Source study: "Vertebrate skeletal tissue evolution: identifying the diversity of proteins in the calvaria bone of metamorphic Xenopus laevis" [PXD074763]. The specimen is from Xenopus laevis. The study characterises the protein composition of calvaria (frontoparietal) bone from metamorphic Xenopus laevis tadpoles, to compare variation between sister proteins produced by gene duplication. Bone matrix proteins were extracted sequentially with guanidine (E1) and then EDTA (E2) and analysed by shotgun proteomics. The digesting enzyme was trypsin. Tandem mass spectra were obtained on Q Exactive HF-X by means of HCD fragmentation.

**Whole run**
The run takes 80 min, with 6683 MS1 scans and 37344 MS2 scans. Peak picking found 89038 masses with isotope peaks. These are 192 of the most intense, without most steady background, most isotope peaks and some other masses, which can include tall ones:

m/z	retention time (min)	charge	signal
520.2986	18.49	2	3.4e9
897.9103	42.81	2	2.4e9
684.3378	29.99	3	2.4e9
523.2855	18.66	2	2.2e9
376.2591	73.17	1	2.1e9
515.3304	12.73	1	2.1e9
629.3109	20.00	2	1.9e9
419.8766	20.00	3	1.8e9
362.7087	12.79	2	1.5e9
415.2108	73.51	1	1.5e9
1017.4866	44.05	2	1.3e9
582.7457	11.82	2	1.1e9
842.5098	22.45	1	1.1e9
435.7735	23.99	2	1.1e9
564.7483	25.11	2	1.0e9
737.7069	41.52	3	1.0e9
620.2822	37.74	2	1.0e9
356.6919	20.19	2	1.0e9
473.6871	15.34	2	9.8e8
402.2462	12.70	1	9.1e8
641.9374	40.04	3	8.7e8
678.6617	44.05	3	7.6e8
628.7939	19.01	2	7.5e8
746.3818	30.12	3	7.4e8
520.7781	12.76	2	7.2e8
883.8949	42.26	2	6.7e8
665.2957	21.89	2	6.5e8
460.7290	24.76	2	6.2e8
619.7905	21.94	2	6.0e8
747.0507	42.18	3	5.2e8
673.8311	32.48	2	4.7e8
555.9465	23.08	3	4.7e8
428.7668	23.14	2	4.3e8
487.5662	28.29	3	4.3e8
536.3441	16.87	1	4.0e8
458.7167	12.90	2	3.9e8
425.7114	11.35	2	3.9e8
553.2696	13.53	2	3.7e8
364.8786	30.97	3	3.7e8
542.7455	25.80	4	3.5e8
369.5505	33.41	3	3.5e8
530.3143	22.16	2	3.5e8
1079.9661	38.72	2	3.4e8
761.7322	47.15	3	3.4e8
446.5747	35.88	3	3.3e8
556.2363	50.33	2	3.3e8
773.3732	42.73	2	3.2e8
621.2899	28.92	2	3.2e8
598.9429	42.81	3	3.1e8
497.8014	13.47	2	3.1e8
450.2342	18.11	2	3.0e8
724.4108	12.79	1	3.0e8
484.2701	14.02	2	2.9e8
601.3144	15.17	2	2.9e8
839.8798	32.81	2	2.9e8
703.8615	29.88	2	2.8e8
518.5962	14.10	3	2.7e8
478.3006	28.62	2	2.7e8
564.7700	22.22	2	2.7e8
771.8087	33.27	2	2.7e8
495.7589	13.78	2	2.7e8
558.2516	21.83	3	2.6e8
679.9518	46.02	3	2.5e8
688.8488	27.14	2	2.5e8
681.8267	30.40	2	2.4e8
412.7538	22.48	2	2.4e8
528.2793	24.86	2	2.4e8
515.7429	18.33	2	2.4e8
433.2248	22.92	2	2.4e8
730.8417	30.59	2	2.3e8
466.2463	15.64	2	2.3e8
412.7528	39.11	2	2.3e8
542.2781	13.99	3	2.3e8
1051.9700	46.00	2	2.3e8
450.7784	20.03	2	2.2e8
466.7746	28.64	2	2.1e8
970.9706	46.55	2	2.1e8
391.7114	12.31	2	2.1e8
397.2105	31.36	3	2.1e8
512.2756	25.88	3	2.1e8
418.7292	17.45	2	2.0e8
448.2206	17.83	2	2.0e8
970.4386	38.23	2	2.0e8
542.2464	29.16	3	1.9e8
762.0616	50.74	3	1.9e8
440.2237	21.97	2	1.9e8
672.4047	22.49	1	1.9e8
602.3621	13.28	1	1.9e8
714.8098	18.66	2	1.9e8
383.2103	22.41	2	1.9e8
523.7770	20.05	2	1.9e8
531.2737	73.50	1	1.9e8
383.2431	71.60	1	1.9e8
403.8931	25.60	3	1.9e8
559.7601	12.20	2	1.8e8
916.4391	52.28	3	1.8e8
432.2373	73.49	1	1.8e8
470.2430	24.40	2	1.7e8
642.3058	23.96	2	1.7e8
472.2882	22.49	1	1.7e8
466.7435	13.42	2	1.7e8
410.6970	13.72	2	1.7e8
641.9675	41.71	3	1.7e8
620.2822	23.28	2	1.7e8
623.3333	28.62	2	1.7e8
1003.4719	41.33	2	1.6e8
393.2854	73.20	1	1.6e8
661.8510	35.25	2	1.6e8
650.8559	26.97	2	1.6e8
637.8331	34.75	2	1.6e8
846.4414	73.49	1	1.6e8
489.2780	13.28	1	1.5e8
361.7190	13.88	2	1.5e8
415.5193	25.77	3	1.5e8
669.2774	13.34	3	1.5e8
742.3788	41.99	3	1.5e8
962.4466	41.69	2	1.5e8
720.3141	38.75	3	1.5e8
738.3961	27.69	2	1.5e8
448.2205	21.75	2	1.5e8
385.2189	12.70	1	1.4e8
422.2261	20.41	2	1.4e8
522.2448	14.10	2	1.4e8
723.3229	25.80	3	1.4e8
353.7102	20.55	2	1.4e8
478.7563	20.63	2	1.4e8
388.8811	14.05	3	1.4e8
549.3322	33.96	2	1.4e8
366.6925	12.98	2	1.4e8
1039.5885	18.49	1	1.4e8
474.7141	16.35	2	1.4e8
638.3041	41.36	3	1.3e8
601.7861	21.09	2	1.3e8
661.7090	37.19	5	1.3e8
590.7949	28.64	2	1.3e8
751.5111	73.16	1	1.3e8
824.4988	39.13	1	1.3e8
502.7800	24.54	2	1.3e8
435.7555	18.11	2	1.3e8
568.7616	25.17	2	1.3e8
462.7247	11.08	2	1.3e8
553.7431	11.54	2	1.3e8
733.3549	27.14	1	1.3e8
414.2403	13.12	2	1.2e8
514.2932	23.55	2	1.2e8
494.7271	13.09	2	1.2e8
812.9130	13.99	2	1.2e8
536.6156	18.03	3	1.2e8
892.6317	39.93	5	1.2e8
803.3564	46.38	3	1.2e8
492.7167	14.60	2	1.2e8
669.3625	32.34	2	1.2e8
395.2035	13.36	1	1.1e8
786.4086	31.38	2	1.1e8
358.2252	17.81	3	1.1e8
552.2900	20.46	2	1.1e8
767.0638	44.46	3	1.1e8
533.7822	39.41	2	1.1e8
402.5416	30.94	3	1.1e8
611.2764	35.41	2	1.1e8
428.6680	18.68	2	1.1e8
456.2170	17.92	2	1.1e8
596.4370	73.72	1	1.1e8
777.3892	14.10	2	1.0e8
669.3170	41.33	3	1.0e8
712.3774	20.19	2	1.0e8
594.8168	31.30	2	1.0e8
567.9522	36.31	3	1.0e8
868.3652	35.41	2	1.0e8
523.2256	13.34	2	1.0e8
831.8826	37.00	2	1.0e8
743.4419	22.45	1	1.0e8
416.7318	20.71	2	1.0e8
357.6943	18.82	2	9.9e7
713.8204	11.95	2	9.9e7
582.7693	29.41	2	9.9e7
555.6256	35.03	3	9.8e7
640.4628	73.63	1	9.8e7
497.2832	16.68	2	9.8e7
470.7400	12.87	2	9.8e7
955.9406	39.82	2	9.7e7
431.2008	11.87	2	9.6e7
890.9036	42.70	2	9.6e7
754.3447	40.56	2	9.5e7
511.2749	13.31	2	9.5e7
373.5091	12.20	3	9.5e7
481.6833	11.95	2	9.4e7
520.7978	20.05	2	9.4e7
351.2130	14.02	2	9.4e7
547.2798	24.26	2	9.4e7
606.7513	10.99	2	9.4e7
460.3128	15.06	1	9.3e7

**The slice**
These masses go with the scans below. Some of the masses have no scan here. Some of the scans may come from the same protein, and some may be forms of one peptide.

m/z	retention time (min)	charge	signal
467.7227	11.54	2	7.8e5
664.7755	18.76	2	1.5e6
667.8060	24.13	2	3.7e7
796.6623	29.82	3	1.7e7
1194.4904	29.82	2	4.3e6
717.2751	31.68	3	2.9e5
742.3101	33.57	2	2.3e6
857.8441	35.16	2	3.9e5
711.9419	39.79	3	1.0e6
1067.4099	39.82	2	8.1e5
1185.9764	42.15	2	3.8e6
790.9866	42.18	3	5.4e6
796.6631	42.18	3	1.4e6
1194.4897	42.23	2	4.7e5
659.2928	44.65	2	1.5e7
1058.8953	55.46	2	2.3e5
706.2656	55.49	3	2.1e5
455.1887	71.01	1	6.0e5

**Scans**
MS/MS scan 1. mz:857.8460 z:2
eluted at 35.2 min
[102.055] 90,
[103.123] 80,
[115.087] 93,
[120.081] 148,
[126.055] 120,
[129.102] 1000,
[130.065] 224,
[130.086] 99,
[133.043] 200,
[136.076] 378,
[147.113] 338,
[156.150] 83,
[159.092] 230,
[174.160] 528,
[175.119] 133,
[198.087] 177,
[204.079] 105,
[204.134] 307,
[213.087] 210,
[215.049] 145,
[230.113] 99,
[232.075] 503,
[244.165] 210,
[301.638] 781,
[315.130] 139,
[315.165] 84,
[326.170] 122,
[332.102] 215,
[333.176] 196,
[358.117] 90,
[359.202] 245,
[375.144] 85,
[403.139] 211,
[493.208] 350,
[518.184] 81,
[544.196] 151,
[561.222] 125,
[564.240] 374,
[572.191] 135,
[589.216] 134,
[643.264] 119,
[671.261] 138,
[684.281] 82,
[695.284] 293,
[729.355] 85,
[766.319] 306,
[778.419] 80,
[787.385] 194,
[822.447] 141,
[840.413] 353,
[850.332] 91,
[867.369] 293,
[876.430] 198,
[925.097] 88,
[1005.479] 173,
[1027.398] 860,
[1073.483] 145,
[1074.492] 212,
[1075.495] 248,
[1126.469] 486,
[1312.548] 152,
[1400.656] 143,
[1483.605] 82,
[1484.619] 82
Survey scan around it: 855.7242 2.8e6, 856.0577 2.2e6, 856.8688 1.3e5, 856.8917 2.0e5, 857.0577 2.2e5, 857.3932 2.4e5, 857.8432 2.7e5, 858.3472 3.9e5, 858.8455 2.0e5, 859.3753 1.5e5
Putative peptide: AC[Carbamidomethyl]GNWVC[Carbamidomethyl]TAMAC[Carbamidomethyl]EGK
Certainty: very strong, 99%
Protein: Follistatin-related protein 1 (xFRP, Q7ZY42)
Ions assigned:
y(1)-H2O	129.10
y(9)	1027.40
b(2)	232.08
y(10)	1126.47
y(5)	564.24
y(4)	493.21
y(1)	147.11
y(2)	204.13
y(7)	766.32
y(6)	695.28
y(8)	867.37
immonium W	159.09
int C[Carbamidomethyl]GN	332.10
b(4)	403.14
immonium C(cam)	133.04
y(3)	333.18
y(11)	1312.55
b(6)-NH3	671.26
b(5)-NH3	572.19
b(5)	589.22
a(5)	561.22
a(2)	204.08
y(1)-NH3	130.09
immonium E	102.06
a(4)	375.14
y(3)-H2O	315.17
y(13)+i	1484.62
y(13)	1483.61
int C[Carbamidomethyl]GNW	518.18

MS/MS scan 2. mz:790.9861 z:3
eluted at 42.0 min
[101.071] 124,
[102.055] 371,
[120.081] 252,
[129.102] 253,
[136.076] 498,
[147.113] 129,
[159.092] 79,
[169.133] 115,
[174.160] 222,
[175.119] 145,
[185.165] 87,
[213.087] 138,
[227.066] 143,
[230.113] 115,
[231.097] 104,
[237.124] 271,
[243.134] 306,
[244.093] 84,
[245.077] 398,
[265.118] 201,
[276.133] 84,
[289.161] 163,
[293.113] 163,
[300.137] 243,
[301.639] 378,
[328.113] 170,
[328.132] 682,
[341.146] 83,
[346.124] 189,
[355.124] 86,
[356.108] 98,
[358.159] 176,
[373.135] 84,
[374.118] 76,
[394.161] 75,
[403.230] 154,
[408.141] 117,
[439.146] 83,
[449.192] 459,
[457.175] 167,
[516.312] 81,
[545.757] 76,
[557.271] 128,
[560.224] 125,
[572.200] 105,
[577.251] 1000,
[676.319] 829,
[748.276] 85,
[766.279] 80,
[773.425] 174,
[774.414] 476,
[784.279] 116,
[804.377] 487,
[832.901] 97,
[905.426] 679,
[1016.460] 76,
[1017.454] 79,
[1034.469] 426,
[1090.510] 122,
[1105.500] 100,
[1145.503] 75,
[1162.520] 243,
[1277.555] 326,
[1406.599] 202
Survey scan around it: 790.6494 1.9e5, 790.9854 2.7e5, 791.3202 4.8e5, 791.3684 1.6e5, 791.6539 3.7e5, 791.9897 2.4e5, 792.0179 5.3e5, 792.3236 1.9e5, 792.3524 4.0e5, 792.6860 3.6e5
Putative peptide: C[Pyro-carbamidomethyl]ALEDETYEDGAETQVQC[Carbamidomethyl]NR
Certainty: moderate, 70%
Other candidates: other, very weak, 30%
Protein: Follistatin-related protein 1 (xFRP, Q7ZY42), if the peptide is right
Ions assigned:
y(4)	577.25
y(5)	676.32
b(3)	328.13
y(7)	905.43
immonium Y	136.08
y(6)	804.38
y(3)	449.19
y(8)	1034.47
int ED	245.08
immonium E	102.06
y(11)	1277.56
int LE	243.13
int TY-CO	237.12
y(10)	1162.52
a(3)	300.14
y(12)	1406.60
int TY	265.12
int DET	346.12
int LED	358.16
int DET-H2O	328.11
b(4)	457.18
y(2)	289.16
int YE	293.11
y(1)	175.12
int ED-H2O	227.07
int ET-H2O	213.09
y(4)-NH3	560.22
immonium Q	101.07
int YED	408.14
b(7)-H2O	784.28
int TQ	230.11
b(5)	572.20
int ET	231.10
y(9)	1105.50
int EDE-H2O	356.11
int DGA	244.09
int EDGA	373.14
y(8)-H2O	1016.46
int EDE	374.12
int ETY	394.16
y(10)-NH3	1145.50

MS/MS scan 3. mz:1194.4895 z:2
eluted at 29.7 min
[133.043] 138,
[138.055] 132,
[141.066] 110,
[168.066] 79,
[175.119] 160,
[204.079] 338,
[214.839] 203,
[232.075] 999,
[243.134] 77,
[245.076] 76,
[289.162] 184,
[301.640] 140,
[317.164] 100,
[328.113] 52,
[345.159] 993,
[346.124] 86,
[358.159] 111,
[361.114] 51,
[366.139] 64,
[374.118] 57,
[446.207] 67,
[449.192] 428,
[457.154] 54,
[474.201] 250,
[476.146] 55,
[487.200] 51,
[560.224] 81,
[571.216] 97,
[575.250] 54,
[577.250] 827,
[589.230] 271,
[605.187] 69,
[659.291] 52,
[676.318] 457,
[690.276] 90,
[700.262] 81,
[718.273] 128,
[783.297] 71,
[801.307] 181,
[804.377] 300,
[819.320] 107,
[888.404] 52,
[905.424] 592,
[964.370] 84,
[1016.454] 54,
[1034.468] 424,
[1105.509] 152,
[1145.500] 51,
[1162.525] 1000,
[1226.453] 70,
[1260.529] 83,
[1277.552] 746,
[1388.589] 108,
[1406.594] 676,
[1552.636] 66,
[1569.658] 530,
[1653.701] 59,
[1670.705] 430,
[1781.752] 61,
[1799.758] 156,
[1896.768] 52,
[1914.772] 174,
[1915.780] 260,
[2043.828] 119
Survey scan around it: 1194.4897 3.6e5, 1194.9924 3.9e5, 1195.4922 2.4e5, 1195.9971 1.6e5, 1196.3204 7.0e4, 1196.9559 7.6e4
Putative peptide: C[Carbamidomethyl]ALEDETYEDGAETQVQC[Carbamidomethyl]NR
Certainty: very strong, 99%
Protein: Follistatin-related protein 1 (xFRP, Q7ZY42)
Ions assigned:
y(10)	1162.53
b(2)	232.08
b(3)	345.16
y(4)	577.25
y(11)	1277.55
y(12)	1406.59
y(7)	905.42
y(13)	1569.66
y(5)	676.32
y(14)	1670.71
y(3)	449.19
y(8)	1034.47
a(2)	204.08
y(6)	804.38
b(5)	589.23
y(16)+i	1915.78
b(4)	474.20
y(2)	289.16
b(7)-H2O	801.31
y(16)	1914.77
y(1)	175.12
y(15)	1799.76
y(9)	1105.51
a(1)	133.04
b(6)	718.27
y(17)	2043.83
int LED	358.16
y(12)-H2O	1388.59
b(7)	819.32
a(3)	317.16
b(5)-H2O	571.22
a(6)	690.28
int DET	346.12
b(8)-H2O	964.37
y(11)-NH3	1260.53
b(6)-H2O	700.26
y(4)-NH3	560.22
int LE	243.13
int ED	245.08
b(10)	1226.45
a(4)	446.21
y(13)-NH3	1552.64
y(15)-H2O	1781.75
int EDE	374.12
y(8)-H2O	1016.45
y(5)-NH3	659.29
y(16)-H2O	1896.77
y(7)-NH3	888.40
int DET-H2O	328.11
int LEDE	487.20
y(10)-NH3	1145.50

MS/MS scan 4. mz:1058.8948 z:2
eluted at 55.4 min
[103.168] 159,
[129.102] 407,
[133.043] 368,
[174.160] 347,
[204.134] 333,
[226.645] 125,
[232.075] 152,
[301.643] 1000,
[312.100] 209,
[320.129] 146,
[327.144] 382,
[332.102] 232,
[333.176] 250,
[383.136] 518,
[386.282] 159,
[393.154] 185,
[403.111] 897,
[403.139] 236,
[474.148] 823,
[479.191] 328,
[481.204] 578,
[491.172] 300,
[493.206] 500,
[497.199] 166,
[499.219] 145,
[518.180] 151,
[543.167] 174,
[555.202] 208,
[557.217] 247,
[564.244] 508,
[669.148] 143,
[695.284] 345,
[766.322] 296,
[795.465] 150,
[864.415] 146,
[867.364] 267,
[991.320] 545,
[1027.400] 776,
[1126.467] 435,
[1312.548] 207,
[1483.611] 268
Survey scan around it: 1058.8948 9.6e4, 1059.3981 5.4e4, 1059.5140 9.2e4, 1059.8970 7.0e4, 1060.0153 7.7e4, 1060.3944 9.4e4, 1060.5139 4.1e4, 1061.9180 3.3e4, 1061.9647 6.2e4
Relative to scan 1, this peptide measures about 402.10 Da heavier. Recurring here: scan 1's y(5), y(6), y(7), y(8), y(9), y(10), y(11) and y(13). Shifted by that mass: scan 1's b(5) to 991.32 (b(8) here).
Putative peptide: C[Pyro-carbamidomethyl]VC[Carbamidomethyl]AC[Carbamidomethyl]GNWVC[Carbamidomethyl]TAMAC[Carbamidomethyl]EGK
Certainty: moderate, 75%
Other candidates: other, very weak, 25%
Protein: Follistatin-related protein 1 (xFRP, Q7ZY42), if the peptide is right
Ions assigned:
b(3)	403.11
b(4)	474.15
y(9)	1027.40
b(8)	991.32
y(5)	564.24
y(4)	493.21
y(10)	1126.47
y(1)-H2O	129.10
immonium C(cam)	133.04
y(6)	695.28
y(2)	204.13
int VC[Carbamidomethyl]AC[Carbamidomethyl]	491.17
y(7)	766.32
y(13)	1483.61
y(8)	867.36
y(3)	333.18
int AC[Carbamidomethyl]GN	403.14
int C[Carbamidomethyl]GN	332.10
y(11)	1312.55
int C[Carbamidomethyl]A	232.08
int C[Carbamidomethyl]GNW	518.18

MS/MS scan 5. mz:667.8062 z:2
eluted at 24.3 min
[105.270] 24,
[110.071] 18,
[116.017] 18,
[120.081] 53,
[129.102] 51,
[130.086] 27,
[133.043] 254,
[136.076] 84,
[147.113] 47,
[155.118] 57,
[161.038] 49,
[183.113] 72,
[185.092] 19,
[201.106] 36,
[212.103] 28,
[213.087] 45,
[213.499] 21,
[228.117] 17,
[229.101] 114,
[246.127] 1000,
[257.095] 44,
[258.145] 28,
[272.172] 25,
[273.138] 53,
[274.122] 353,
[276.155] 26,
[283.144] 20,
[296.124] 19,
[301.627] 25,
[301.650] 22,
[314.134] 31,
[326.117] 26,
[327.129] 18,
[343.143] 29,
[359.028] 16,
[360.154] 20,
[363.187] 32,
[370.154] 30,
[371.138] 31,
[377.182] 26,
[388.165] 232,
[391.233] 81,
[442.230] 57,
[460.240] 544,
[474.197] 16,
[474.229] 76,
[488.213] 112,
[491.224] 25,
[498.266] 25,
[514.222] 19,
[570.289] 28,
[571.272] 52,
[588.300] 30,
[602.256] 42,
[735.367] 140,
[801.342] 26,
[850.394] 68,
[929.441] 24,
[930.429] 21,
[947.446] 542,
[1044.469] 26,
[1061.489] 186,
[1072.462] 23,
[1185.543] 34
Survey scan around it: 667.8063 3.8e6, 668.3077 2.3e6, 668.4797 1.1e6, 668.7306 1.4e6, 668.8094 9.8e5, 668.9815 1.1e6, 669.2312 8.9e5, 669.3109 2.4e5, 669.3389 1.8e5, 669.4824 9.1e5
Putative peptide: C[Carbamidomethyl]LNPDFQPSEK
Certainty: very strong, 99%
Protein: Follistatin-related protein 1 (xFRP, Q7ZY42)
Ions assigned:
a(2)	246.13
y(4)	460.24
y(8)	947.45
b(2)	274.12
a(1)	133.04
b(3)	388.17
y(9)	1061.49
y(6)	735.37
int PDFQ	488.21
y(8)(2+)	474.23
y(7)	850.39
y(4)-H2O	442.23
immonium F	120.08
y(5)-NH3	571.27
y(1)-H2O	129.10
y(1)	147.11
int PD	213.09
y(3)	363.19
b(3)-NH3	371.14
int PSE	314.13
b(3)-H2O	370.15
y(5)	588.30
y(5)-H2O	570.29
int NP	212.10
y(2)-H2O	258.15
y(1)-NH3	130.09
y(9)-NH3	1044.47
y(2)	276.16
y(8)-H2O	929.44
int PDF	360.15
int PSE-H2O	296.12
int PS	185.09
int NPD	327.13
int NPDF	474.20

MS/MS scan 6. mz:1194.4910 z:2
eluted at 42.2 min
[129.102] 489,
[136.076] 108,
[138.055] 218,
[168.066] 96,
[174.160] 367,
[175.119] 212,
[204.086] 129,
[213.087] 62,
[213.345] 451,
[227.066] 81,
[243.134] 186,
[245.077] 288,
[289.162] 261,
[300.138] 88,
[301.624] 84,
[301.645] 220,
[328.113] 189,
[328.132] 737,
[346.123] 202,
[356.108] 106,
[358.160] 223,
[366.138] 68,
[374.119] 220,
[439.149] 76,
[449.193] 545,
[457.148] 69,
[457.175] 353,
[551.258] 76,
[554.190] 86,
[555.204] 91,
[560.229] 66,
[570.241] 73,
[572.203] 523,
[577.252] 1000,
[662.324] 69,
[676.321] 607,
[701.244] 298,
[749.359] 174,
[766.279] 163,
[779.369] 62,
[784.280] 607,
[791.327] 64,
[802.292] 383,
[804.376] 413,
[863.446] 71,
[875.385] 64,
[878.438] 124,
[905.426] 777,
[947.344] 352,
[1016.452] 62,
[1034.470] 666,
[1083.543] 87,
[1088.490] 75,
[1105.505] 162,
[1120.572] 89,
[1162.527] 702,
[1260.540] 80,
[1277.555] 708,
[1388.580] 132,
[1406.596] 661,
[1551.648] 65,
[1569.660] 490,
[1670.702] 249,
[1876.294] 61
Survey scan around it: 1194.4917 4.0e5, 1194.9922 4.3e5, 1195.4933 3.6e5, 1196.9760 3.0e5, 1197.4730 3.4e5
Same precursor as scan 3, but 12 min later. The peaks in common include that scan's y(7), y(8), y(9), y(10), y(11), y(12), y(13) and y(14).
Putative peptide: C[Carbamidomethyl]ALEDETYEDGAETQVQC[Carbamidomethyl]NR
Certainty: very strong, 99%
Protein: Follistatin-related protein 1 (xFRP, Q7ZY42)
Ions assigned:
y(4)	577.25
y(7)	905.43
y(11)	1277.56
y(10)	1162.53
y(8)	1034.47
y(12)	1406.60
y(5)	676.32
y(3)	449.19
y(13)	1569.66
y(6)	804.38
int ED	245.08
y(2)	289.16
y(14)	1670.70
int LED	358.16
int EDE	374.12
y(1)	175.12
int DET	346.12
int DET-H2O	328.11
int LE	243.13
y(9)	1105.51
y(12)-H2O	1388.58
immonium Y	136.08
int EDE-H2O	356.11
int ED-H2O	227.07
y(4)-NH3	560.23
y(13)-H2O	1551.65
y(8)-H2O	1016.45

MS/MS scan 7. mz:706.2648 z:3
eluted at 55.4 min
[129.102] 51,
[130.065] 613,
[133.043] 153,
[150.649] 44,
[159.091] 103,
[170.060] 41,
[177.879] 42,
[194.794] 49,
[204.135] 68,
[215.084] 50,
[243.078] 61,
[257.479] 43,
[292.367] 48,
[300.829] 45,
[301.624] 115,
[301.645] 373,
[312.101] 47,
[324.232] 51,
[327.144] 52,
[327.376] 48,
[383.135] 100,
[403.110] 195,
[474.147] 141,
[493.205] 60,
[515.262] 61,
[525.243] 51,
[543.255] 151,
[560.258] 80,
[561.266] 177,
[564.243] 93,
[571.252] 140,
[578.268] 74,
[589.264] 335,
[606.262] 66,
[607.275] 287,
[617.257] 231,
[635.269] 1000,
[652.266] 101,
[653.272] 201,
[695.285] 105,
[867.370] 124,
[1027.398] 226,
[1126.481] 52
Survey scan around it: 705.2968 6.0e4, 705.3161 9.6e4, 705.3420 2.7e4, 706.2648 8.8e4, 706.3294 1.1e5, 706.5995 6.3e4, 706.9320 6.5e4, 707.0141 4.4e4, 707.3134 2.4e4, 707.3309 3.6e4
Relative to scan 1, the neutral mass is about 402.10 Da heavier. Shared peaks include that scan's y(2), y(4), y(5), y(6), y(8), y(9) and y(10).
Putative peptide: C[Pyro-carbamidomethyl]VC[Carbamidomethyl]AC[Carbamidomethyl]GNWVC[Carbamidomethyl]TAMAC[Carbamidomethyl]EGK
Certainty: moderate, 75%
Other candidates: other, very weak, 25%
Protein: Follistatin-related protein 1 (xFRP, Q7ZY42), if the peptide is right
Ions assigned:
y(9)	1027.40
b(3)	403.11
immonium C(cam)	133.04
b(4)	474.15
y(8)	867.37
y(6)	695.29
immonium W	159.09
y(5)	564.24
y(2)	204.14
b(2)	243.08
y(4)	493.21
y(10)	1126.48
y(1)-H2O	129.10
a(2)	215.08

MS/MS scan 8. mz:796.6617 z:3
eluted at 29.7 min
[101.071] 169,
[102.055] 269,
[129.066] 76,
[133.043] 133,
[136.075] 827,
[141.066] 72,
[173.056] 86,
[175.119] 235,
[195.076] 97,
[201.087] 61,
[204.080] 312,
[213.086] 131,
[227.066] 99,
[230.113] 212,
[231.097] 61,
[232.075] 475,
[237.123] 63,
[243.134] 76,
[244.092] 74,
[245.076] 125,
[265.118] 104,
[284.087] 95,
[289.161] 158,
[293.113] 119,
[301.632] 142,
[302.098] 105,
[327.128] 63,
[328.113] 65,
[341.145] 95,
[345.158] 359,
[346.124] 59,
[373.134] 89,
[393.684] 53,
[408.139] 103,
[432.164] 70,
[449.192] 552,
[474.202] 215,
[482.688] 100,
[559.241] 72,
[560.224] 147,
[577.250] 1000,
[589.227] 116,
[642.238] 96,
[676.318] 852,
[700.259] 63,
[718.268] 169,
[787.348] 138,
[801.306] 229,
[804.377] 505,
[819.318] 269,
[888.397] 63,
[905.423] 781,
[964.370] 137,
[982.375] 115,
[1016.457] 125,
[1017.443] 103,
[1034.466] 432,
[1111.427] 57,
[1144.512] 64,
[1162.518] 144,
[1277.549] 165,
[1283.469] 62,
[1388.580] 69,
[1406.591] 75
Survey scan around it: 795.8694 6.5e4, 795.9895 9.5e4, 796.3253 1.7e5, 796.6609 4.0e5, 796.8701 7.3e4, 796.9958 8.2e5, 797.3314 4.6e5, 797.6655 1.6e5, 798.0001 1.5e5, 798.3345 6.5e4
The same neutral mass as scan 3, in a different charge state and at about the same time. Recurring here: scan 3's y(4), y(5), y(6), y(7), y(8), y(10), y(11) and y(12).
Putative peptide: C[Carbamidomethyl]ALEDETYEDGAETQVQC[Carbamidomethyl]NR
Certainty: very strong, 99%
Protein: Follistatin-related protein 1 (xFRP, Q7ZY42)
Ions assigned:
y(4)	577.25
y(5)	676.32
immonium Y	136.08
y(7)	905.42
y(3)	449.19
y(6)	804.38
b(2)	232.08
y(8)	1034.47
b(3)	345.16
a(2)	204.08
b(7)	819.32
immonium E	102.06
y(1)	175.12
b(7)-H2O	801.31
b(4)	474.20
int TQ	230.11
immonium Q	101.07
b(6)	718.27
y(11)	1277.55
y(2)	289.16
y(4)-NH3	560.22
y(10)	1162.52
y(6)-NH3	787.35
b(8)-H2O	964.37
a(1)	133.04
int ET-H2O	213.09
int ED	245.08
y(8)-H2O	1016.46
int YE	293.11
b(5)	589.23
b(8)	982.38
int EDG	302.10
int TY	265.12
int YED	408.14
y(8)-NH3	1017.44
int ED-H2O	227.07
int EDG-H2O	284.09
int EDGA	373.13
int DG	173.06
int LE	243.13
int GA	129.07
y(12)	1406.59
int DGA	244.09
y(4)-H2O	559.24
y(3)-NH3	432.16
y(12)-H2O	1388.58
int DET-H2O	328.11
y(10)-H2O	1144.51
int TY-CO	237.12
y(7)-NH3	888.40
b(6)-H2O	700.26
b(11)	1283.47
int AE	201.09
int ET	231.10
int DET	346.12
b(9)	1111.43

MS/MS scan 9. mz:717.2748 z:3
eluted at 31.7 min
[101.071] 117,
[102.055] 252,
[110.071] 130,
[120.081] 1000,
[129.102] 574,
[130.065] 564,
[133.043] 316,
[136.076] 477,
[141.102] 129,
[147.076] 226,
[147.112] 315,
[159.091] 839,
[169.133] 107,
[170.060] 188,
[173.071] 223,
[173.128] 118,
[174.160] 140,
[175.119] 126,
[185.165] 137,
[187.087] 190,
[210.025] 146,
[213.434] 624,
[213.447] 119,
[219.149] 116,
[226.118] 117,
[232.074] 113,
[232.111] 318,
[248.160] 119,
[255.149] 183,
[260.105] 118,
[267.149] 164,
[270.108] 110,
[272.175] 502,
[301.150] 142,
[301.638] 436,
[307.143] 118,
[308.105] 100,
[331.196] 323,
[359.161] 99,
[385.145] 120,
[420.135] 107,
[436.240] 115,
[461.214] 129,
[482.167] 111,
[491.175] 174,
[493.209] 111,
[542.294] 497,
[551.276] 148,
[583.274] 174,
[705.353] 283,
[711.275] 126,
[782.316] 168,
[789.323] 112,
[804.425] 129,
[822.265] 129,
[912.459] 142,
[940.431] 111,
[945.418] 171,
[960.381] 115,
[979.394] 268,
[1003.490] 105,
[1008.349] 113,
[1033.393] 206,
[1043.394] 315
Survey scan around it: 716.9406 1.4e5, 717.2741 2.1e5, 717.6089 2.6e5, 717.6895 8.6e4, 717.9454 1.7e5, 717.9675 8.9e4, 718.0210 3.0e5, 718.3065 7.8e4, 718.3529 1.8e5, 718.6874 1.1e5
Putative peptide: C[Carbamidomethyl]VC[Carbamidomethyl]AC[Carbamidomethyl]GNWVC[Carbamidomethyl]TAM[Oxidation]AC[Carbamidomethyl]EGK
Certainty: very strong, 99%
Protein: Follistatin-related protein 1 (xFRP, Q7ZY42)
Ions assigned:
immonium W	159.09
y(1)-H2O	129.10
a(2)	232.11
a(1)	133.04
y(1)	147.11
y(9)	1043.39
y(9)-CH4SO	979.39
immonium E	102.06
b(4)	491.18
y(7)	782.32
b(7)	822.27
y(6)	711.28
b(2)	260.11
b(8)	1008.35
y(4)	493.21
b(3)	420.14

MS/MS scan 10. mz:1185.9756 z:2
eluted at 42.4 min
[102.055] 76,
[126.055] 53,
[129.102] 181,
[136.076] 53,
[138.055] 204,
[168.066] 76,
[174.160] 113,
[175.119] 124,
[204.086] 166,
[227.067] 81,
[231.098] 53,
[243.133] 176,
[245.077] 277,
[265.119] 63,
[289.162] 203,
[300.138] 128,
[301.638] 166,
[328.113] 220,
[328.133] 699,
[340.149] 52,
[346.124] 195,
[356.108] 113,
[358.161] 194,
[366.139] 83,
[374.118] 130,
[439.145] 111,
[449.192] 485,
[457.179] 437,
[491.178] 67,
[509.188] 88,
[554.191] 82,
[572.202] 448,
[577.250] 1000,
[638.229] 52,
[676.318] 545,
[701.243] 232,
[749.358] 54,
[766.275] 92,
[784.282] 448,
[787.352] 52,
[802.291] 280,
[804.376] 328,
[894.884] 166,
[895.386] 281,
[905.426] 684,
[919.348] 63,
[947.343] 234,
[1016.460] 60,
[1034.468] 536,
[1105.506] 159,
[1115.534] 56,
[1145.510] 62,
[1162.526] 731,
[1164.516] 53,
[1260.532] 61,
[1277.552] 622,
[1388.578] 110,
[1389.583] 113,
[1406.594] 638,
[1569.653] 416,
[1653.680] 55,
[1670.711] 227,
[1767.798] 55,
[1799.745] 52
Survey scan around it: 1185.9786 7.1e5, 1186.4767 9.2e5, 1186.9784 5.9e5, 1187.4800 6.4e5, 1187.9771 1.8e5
Against scan 8, the neutral mass is about 17.03 Da lighter. The peaks in common include that scan's y(4), y(5), y(6), y(7), y(8), y(10), y(11) and y(12). Moved by the same mass: that scan's b(3) to 328.13, b(4) to 457.18, b(5) to 572.20, b(6) to 701.24, b(7) to 802.29.
Putative peptide: C[Pyro-carbamidomethyl]ALEDETYEDGAETQVQC[Carbamidomethyl]NR
Certainty: moderate, 70%
Other candidates: other, very weak, 30%
Protein: Follistatin-related protein 1 (xFRP, Q7ZY42), if the peptide is right
Ions assigned:
y(4)	577.25
y(10)	1162.53
b(3)	328.13
y(7)	905.43
y(12)	1406.59
y(11)	1277.55
y(5)	676.32
y(8)	1034.47
y(3)	449.19
b(5)	572.20
b(7)-H2O	784.28
b(4)	457.18
y(13)	1569.65
y(6)	804.38
b(7)	802.29
int ED	245.08
b(8)-H2O	947.34
b(6)	701.24
y(14)	1670.71
int DET-H2O	328.11
y(2)	289.16
int DET	346.12
int LED	358.16
int LE	243.13
y(9)	1105.51
int EDE	374.12
a(3)	300.14
y(1)	175.12
y(12)-H2O+i	1389.58
int EDE-H2O	356.11
y(12)-H2O	1388.58
int DETY	509.19
b(5)-H2O	554.19
int ED-H2O	227.07
immonium E	102.06
int TY	265.12
y(10)-NH3	1145.51
y(11)-NH3	1260.53
y(8)-H2O	1016.46
y(14)-NH3	1653.68
immonium Y	136.08
int ET	231.10
y(6)-NH3	787.35
y(15)	1799.75
int LED-H2O	340.15

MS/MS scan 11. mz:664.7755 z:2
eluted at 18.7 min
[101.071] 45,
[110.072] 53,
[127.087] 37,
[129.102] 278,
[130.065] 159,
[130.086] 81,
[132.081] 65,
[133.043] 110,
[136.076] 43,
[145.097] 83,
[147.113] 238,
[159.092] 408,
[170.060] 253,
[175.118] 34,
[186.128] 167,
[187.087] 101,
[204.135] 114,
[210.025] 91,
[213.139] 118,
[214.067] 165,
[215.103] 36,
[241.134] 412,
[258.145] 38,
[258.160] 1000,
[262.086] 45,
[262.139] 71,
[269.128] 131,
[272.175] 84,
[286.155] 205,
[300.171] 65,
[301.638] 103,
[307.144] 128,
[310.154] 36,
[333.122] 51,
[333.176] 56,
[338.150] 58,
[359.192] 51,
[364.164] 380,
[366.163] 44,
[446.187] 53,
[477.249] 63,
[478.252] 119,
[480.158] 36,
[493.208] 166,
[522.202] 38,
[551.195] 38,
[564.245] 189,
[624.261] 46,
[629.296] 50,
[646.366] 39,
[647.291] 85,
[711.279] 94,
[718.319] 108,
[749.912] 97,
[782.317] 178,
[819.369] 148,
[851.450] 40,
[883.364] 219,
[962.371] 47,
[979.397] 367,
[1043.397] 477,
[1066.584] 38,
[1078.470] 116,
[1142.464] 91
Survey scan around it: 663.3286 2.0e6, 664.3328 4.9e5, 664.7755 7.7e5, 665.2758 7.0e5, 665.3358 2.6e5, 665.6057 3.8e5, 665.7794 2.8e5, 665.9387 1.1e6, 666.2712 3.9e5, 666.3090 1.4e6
Compared with scan 9, the neutral mass is about 821.27 Da lighter. The peaks in common include that scan's y(1), y(4), y(6), y(7) and y(9).
Putative peptide: WVC[Carbamidomethyl]TAM[Oxidation]AC[Carbamidomethyl]EGK
Certainty: very strong, 99%
Protein: Follistatin-related protein 1 (xFRP, Q7ZY42)
Ions assigned:
a(2)	258.16
y(9)	1043.40
immonium W	159.09
y(9)-CH4SO	979.40
y(1)-H2O	129.10
y(1)	147.11
y(8)	883.36
b(2)	286.16
y(5)	564.25
y(7)	782.32
y(4)	493.21
y(8)-CH4SO	819.37
y(10)-CH4SO	1078.47
y(2)	204.14
immonium C(cam)	133.04
y(7)-CH4SO	718.32
y(6)	711.28
y(10)	1142.46
y(1)-NH3	130.09
y(3)	333.18
b(3)	446.19
int C[Carbamidomethyl]TA	333.12
int C[Carbamidomethyl]T	262.09
y(9)(2+)	522.20
int C[Carbamidomethyl]TAM[Oxidation]	480.16

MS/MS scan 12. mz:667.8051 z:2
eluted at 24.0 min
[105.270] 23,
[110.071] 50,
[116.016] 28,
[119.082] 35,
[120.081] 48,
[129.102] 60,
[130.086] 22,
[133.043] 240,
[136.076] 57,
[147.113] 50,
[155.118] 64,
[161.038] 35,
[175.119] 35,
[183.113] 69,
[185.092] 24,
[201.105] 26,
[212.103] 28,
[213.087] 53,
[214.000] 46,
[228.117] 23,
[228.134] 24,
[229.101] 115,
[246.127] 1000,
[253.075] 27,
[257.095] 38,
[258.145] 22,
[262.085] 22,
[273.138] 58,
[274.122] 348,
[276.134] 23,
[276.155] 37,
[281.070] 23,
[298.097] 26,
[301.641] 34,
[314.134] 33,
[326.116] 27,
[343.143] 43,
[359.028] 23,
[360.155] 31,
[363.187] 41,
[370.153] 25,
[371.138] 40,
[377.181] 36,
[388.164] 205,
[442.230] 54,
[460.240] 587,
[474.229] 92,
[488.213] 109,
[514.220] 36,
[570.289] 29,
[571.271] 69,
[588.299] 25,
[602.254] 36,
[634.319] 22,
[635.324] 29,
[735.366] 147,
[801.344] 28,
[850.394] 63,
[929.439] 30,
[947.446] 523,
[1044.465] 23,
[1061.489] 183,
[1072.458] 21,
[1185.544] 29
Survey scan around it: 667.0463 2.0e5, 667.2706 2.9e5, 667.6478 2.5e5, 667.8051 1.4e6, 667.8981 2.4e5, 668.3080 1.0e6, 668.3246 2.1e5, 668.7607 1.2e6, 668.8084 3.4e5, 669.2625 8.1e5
The same precursor as scan 5 and at about the same time. The peaks in common include scan 5's y(3), y(4), y(5), y(6), y(7), y(8), y(8)(2+) and y(9).
Putative peptide: C[Carbamidomethyl]LNPDFQPSEK
Certainty: very strong, 99%
Protein: Follistatin-related protein 1 (xFRP, Q7ZY42)
Ions assigned:
a(2)	246.13
y(4)	460.24
y(8)	947.45
b(2)	274.12
a(1)	133.04
b(3)	388.16
y(9)	1061.49
y(6)	735.37
int PDFQ	488.21
y(8)(2+)	474.23
y(5)-NH3	571.27
y(7)	850.39
y(1)-H2O	129.10
y(4)-H2O	442.23
int PD	213.09
y(1)	147.11
immonium F	120.08
y(3)	363.19
b(3)-NH3	371.14
y(2)	276.16
int PSE	314.13
int PDF	360.16
y(8)-H2O	929.44
y(5)-H2O	570.29
int NP	212.10
y(5)	588.30
b(3)-H2O	370.15
int PS	185.09
int LN	228.13
y(9)-NH3	1044.47
int FQ	276.13
y(1)-NH3	130.09
y(2)-H2O	258.15

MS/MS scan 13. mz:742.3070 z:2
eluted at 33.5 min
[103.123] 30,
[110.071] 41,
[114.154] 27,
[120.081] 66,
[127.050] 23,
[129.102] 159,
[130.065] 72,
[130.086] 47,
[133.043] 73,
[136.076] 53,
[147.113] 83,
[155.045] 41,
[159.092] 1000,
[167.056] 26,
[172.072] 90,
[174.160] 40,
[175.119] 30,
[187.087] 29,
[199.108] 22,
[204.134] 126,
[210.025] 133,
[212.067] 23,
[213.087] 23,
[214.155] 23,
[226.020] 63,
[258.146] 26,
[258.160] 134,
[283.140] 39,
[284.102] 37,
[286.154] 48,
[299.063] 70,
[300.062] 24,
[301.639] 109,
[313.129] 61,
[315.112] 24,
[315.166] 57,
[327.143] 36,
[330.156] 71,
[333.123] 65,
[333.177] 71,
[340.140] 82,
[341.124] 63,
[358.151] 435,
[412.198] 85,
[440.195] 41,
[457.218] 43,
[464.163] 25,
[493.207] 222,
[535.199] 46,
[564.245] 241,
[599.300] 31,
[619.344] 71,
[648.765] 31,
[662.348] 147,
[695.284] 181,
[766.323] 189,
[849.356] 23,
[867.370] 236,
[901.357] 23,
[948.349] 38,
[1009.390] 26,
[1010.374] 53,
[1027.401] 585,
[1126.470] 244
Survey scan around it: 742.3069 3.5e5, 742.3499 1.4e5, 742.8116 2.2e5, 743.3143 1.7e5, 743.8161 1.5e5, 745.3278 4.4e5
Relative to scan 1, this peptide measures about 231.08 Da lighter. Recurring here: scan 1's y(3), y(4), y(5), y(6), y(7), y(8), y(9) and y(10).
Putative peptide: GNWVC[Carbamidomethyl]TAMAC[Carbamidomethyl]EGK
Certainty: very strong, 99%
Protein: Follistatin-related protein 1 (xFRP, Q7ZY42)
Ions assigned:
immonium W	159.09
y(9)	1027.40
b(3)	358.15
y(10)	1126.47
y(5)	564.25
y(8)	867.37
y(4)	493.21
y(7)	766.32
y(6)	695.28
y(1)-H2O	129.10
int WV-CO	258.16
y(2)	204.13
b(2)	172.07
y(1)	147.11
b(3)-H2O	340.14
immonium C(cam)	133.04
y(3)	333.18
a(3)	330.16
int C[Carbamidomethyl]TA	333.12
b(3)-NH3	341.12
y(3)-H2O	315.17
y(9)-NH3	1010.37
int WV	286.15
y(1)-NH3	130.09
b(4)	457.22
b(2)-NH3	155.05
b(4)-NH3	440.20
y(9)-H2O	1009.39
int C[Carbamidomethyl]TAM	464.16
int C[Carbamidomethyl]TA-H2O	315.11
y(8)-H2O	849.36

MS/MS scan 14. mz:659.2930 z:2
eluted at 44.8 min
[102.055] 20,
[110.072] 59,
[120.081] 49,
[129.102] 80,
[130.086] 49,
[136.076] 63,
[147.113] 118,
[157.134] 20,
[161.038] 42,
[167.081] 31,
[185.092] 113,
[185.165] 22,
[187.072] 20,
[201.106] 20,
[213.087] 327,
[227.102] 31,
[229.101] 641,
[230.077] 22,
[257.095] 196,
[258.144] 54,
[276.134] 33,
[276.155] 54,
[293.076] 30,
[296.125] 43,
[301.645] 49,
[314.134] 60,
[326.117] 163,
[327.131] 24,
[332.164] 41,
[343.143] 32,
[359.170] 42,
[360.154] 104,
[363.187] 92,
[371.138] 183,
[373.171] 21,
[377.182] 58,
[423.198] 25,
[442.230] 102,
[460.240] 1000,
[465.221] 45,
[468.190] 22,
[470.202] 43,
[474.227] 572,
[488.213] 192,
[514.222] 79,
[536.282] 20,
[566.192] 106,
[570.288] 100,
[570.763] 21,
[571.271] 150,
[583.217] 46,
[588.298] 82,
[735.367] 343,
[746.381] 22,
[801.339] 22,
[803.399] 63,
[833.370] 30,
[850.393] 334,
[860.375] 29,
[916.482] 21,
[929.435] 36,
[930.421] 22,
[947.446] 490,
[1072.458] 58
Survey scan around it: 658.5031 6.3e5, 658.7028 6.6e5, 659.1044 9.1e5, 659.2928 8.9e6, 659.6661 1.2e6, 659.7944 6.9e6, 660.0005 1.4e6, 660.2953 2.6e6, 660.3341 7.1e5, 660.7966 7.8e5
Compared with scan 12, the neutral mass is about 17.02 Da lighter. Shared peaks include that scan's y(2), y(3), y(4), y(5), y(6), y(7), y(8) and y(8)(2+). Shifted by that mass: that scan's b(2) to 257.10, b(3) to 371.14.
Putative peptide: C[Pyro-carbamidomethyl]LNPDFQPSEK
Certainty: moderate, 75%
Other candidates: other, very weak, 25%
Protein: Follistatin-related protein 1 (xFRP, Q7ZY42), if the peptide is right
Ions assigned:
y(4)	460.24
a(2)	229.10
y(8)(2+)	474.23
y(8)	947.45
y(6)	735.37
y(7)	850.39
int PD	213.09
b(2)	257.10
int PDFQ	488.21
b(3)	371.14
y(5)-NH3	571.27
y(1)	147.11
int PS	185.09
b(5)-NH3	566.19
int PDF	360.15
y(4)-H2O	442.23
y(5)-H2O	570.29
y(3)	363.19
y(5)	588.30
y(1)-H2O	129.10
int PSE	314.13
y(2)	276.16
y(2)-H2O	258.14
immonium F	120.08
y(1)-NH3	130.09
b(5)	583.22
y(8)-H2O(2+)	465.22
int PSE-H2O	296.13
y(8)-H2O	929.44
int FQ	276.13
a(3)	343.14
int PS-H2O	167.08
y(7)-NH3	833.37
int NPD	327.13
b(4)	468.19
y(8)-NH3	930.42
immonium E	102.06

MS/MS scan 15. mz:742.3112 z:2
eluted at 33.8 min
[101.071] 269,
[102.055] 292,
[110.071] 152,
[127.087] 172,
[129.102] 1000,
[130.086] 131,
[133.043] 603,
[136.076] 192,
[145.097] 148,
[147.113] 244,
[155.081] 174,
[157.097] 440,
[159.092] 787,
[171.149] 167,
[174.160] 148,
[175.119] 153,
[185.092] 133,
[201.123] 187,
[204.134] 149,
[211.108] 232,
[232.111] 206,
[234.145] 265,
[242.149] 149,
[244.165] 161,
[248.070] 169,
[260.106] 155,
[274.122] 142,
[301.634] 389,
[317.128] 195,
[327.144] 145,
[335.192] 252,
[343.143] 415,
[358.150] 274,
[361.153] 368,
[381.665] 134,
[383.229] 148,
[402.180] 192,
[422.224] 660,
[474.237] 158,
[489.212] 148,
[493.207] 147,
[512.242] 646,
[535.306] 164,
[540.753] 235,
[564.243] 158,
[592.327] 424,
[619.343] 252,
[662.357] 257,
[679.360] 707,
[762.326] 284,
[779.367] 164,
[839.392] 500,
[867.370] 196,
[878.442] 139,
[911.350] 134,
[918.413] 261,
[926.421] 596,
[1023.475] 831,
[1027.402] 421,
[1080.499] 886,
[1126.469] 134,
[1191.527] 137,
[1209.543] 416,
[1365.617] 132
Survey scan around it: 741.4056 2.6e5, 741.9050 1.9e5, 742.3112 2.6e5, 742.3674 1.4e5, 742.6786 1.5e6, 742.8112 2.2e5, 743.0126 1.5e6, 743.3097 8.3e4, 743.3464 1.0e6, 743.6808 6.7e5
The same precursor as scan 13 and at about the same time. Shared peaks include that scan's b(3), y(1), y(2), y(4), y(5), y(8), y(9) and y(10).
Putative peptide: GNWVC[Carbamidomethyl]TAMAC[Carbamidomethyl]EGK
Certainty: strong, 90%
Protein: Follistatin-related protein 1 (xFRP, Q7ZY42)
Ions assigned:
y(1)-H2O	129.10
immonium W	159.09
immonium C(cam)	133.04
y(9)	1027.40
immonium E	102.06
b(3)	358.15
y(1)	147.11
y(8)	867.37
y(5)	564.24
y(2)	204.13
y(4)	493.21
y(10)	1126.47
y(1)-NH3	130.09

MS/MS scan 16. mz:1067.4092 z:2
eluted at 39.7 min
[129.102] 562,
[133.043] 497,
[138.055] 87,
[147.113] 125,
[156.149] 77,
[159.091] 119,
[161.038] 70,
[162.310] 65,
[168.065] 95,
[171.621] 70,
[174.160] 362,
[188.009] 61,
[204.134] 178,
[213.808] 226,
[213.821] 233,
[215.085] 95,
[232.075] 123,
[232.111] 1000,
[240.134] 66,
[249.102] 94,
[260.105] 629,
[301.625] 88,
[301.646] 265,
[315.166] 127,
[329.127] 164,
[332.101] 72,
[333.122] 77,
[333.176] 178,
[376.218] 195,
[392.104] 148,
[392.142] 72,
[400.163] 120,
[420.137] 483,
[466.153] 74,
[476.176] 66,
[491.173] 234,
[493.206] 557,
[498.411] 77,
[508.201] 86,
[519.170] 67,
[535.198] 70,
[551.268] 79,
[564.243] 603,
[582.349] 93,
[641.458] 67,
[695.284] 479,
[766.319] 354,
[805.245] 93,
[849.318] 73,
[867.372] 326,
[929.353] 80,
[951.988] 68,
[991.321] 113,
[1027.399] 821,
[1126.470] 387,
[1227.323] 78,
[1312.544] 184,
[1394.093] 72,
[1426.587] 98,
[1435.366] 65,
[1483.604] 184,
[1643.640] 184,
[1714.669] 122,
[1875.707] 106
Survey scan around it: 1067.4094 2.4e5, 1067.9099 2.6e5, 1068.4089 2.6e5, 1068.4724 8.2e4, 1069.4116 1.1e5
Against scan 9, the neutral mass is about 16.00 Da lighter. Recurring here: that scan's b(2), b(3), b(4), y(1) and y(4). Shifted by that mass: that scan's y(6) to 695.28, y(7) to 766.32, y(9) to 1027.40.
Putative peptide: C[Carbamidomethyl]VC[Carbamidomethyl]AC[Carbamidomethyl]GNWVC[Carbamidomethyl]TAMAC[Carbamidomethyl]EGK
Certainty: very strong, 99%
Protein: Follistatin-related protein 1 (xFRP, Q7ZY42)
Ions assigned:
a(2)	232.11
y(9)	1027.40
b(2)	260.11
y(5)	564.24
y(1)-H2O	129.10
y(4)	493.21
a(1)	133.04
b(3)	420.14
y(6)	695.28
y(10)	1126.47
y(7)	766.32
y(8)	867.37
b(4)	491.17
y(11)	1312.54
y(13)	1483.60
y(14)	1643.64
y(2)	204.13
y(3)	333.18
int C[Carbamidomethyl]AC[Carbamidomethyl]	392.10
y(3)-H2O	315.17
y(1)	147.11
int C[Carbamidomethyl]A	232.08
y(15)	1714.67
immonium W	159.09
b(8)-NH3	991.32
y(12)	1426.59
b(7)-NH3	805.25
int C[Carbamidomethyl]TA	333.12
int C[Carbamidomethyl]GN	332.10
a(3)	392.14
y(4)-NH3	476.18

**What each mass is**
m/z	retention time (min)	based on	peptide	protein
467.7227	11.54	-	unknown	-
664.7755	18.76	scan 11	WVC[Carbamidomethyl]TAM[Oxidation]AC[Carbamidomethyl]EGK	xFRP
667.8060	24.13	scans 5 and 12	C[Carbamidomethyl]LNPDFQPSEK	xFRP
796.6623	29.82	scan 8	C[Carbamidomethyl]ALEDETYEDGAETQVQC[Carbamidomethyl]NR	xFRP
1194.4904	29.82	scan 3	C[Carbamidomethyl]ALEDETYEDGAETQVQC[Carbamidomethyl]NR	xFRP
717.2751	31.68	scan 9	C[Carbamidomethyl]VC[Carbamidomethyl]AC[Carbamidomethyl]GNWVC[Carbamidomethyl]TAM[Oxidation]AC[Carbamidomethyl]EGK	xFRP
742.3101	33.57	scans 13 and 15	GNWVC[Carbamidomethyl]TAMAC[Carbamidomethyl]EGK	xFRP
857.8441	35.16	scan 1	AC[Carbamidomethyl]GNWVC[Carbamidomethyl]TAMAC[Carbamidomethyl]EGK	xFRP
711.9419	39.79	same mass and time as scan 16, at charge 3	C[Carbamidomethyl]VC[Carbamidomethyl]AC[Carbamidomethyl]GNWVC[Carbamidomethyl]TAMAC[Carbamidomethyl]EGK	xFRP
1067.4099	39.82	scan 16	C[Carbamidomethyl]VC[Carbamidomethyl]AC[Carbamidomethyl]GNWVC[Carbamidomethyl]TAMAC[Carbamidomethyl]EGK	xFRP
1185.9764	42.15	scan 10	C[Pyro-carbamidomethyl]ALEDETYEDGAETQVQC[Carbamidomethyl]NR (uncertain)	xFRP, if the peptide is right
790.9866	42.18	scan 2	C[Pyro-carbamidomethyl]ALEDETYEDGAETQVQC[Carbamidomethyl]NR (uncertain)	xFRP, if the peptide is right
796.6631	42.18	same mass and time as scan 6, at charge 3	C[Carbamidomethyl]ALEDETYEDGAETQVQC[Carbamidomethyl]NR	xFRP
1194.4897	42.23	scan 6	C[Carbamidomethyl]ALEDETYEDGAETQVQC[Carbamidomethyl]NR	xFRP
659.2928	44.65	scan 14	C[Pyro-carbamidomethyl]LNPDFQPSEK (uncertain)	xFRP, if the peptide is right
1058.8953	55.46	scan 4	C[Pyro-carbamidomethyl]VC[Carbamidomethyl]AC[Carbamidomethyl]GNWVC[Carbamidomethyl]TAMAC[Carbamidomethyl]EGK (uncertain)	xFRP, if the peptide is right
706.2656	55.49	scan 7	C[Pyro-carbamidomethyl]VC[Carbamidomethyl]AC[Carbamidomethyl]GNWVC[Carbamidomethyl]TAMAC[Carbamidomethyl]EGK (uncertain)	xFRP, if the peptide is right
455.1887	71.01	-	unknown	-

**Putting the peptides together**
- Scans 1, 3, 5, 6, 8, 9, 11, 12, 13, 15 and 16: 6 peptides of Follistatin-related protein 1 (xFRP, Q7ZY42). These scans cover residues 221-231 and 233-270 of its 303 residues. Scans 2, 4, 7, 10 and 14 may belong here too.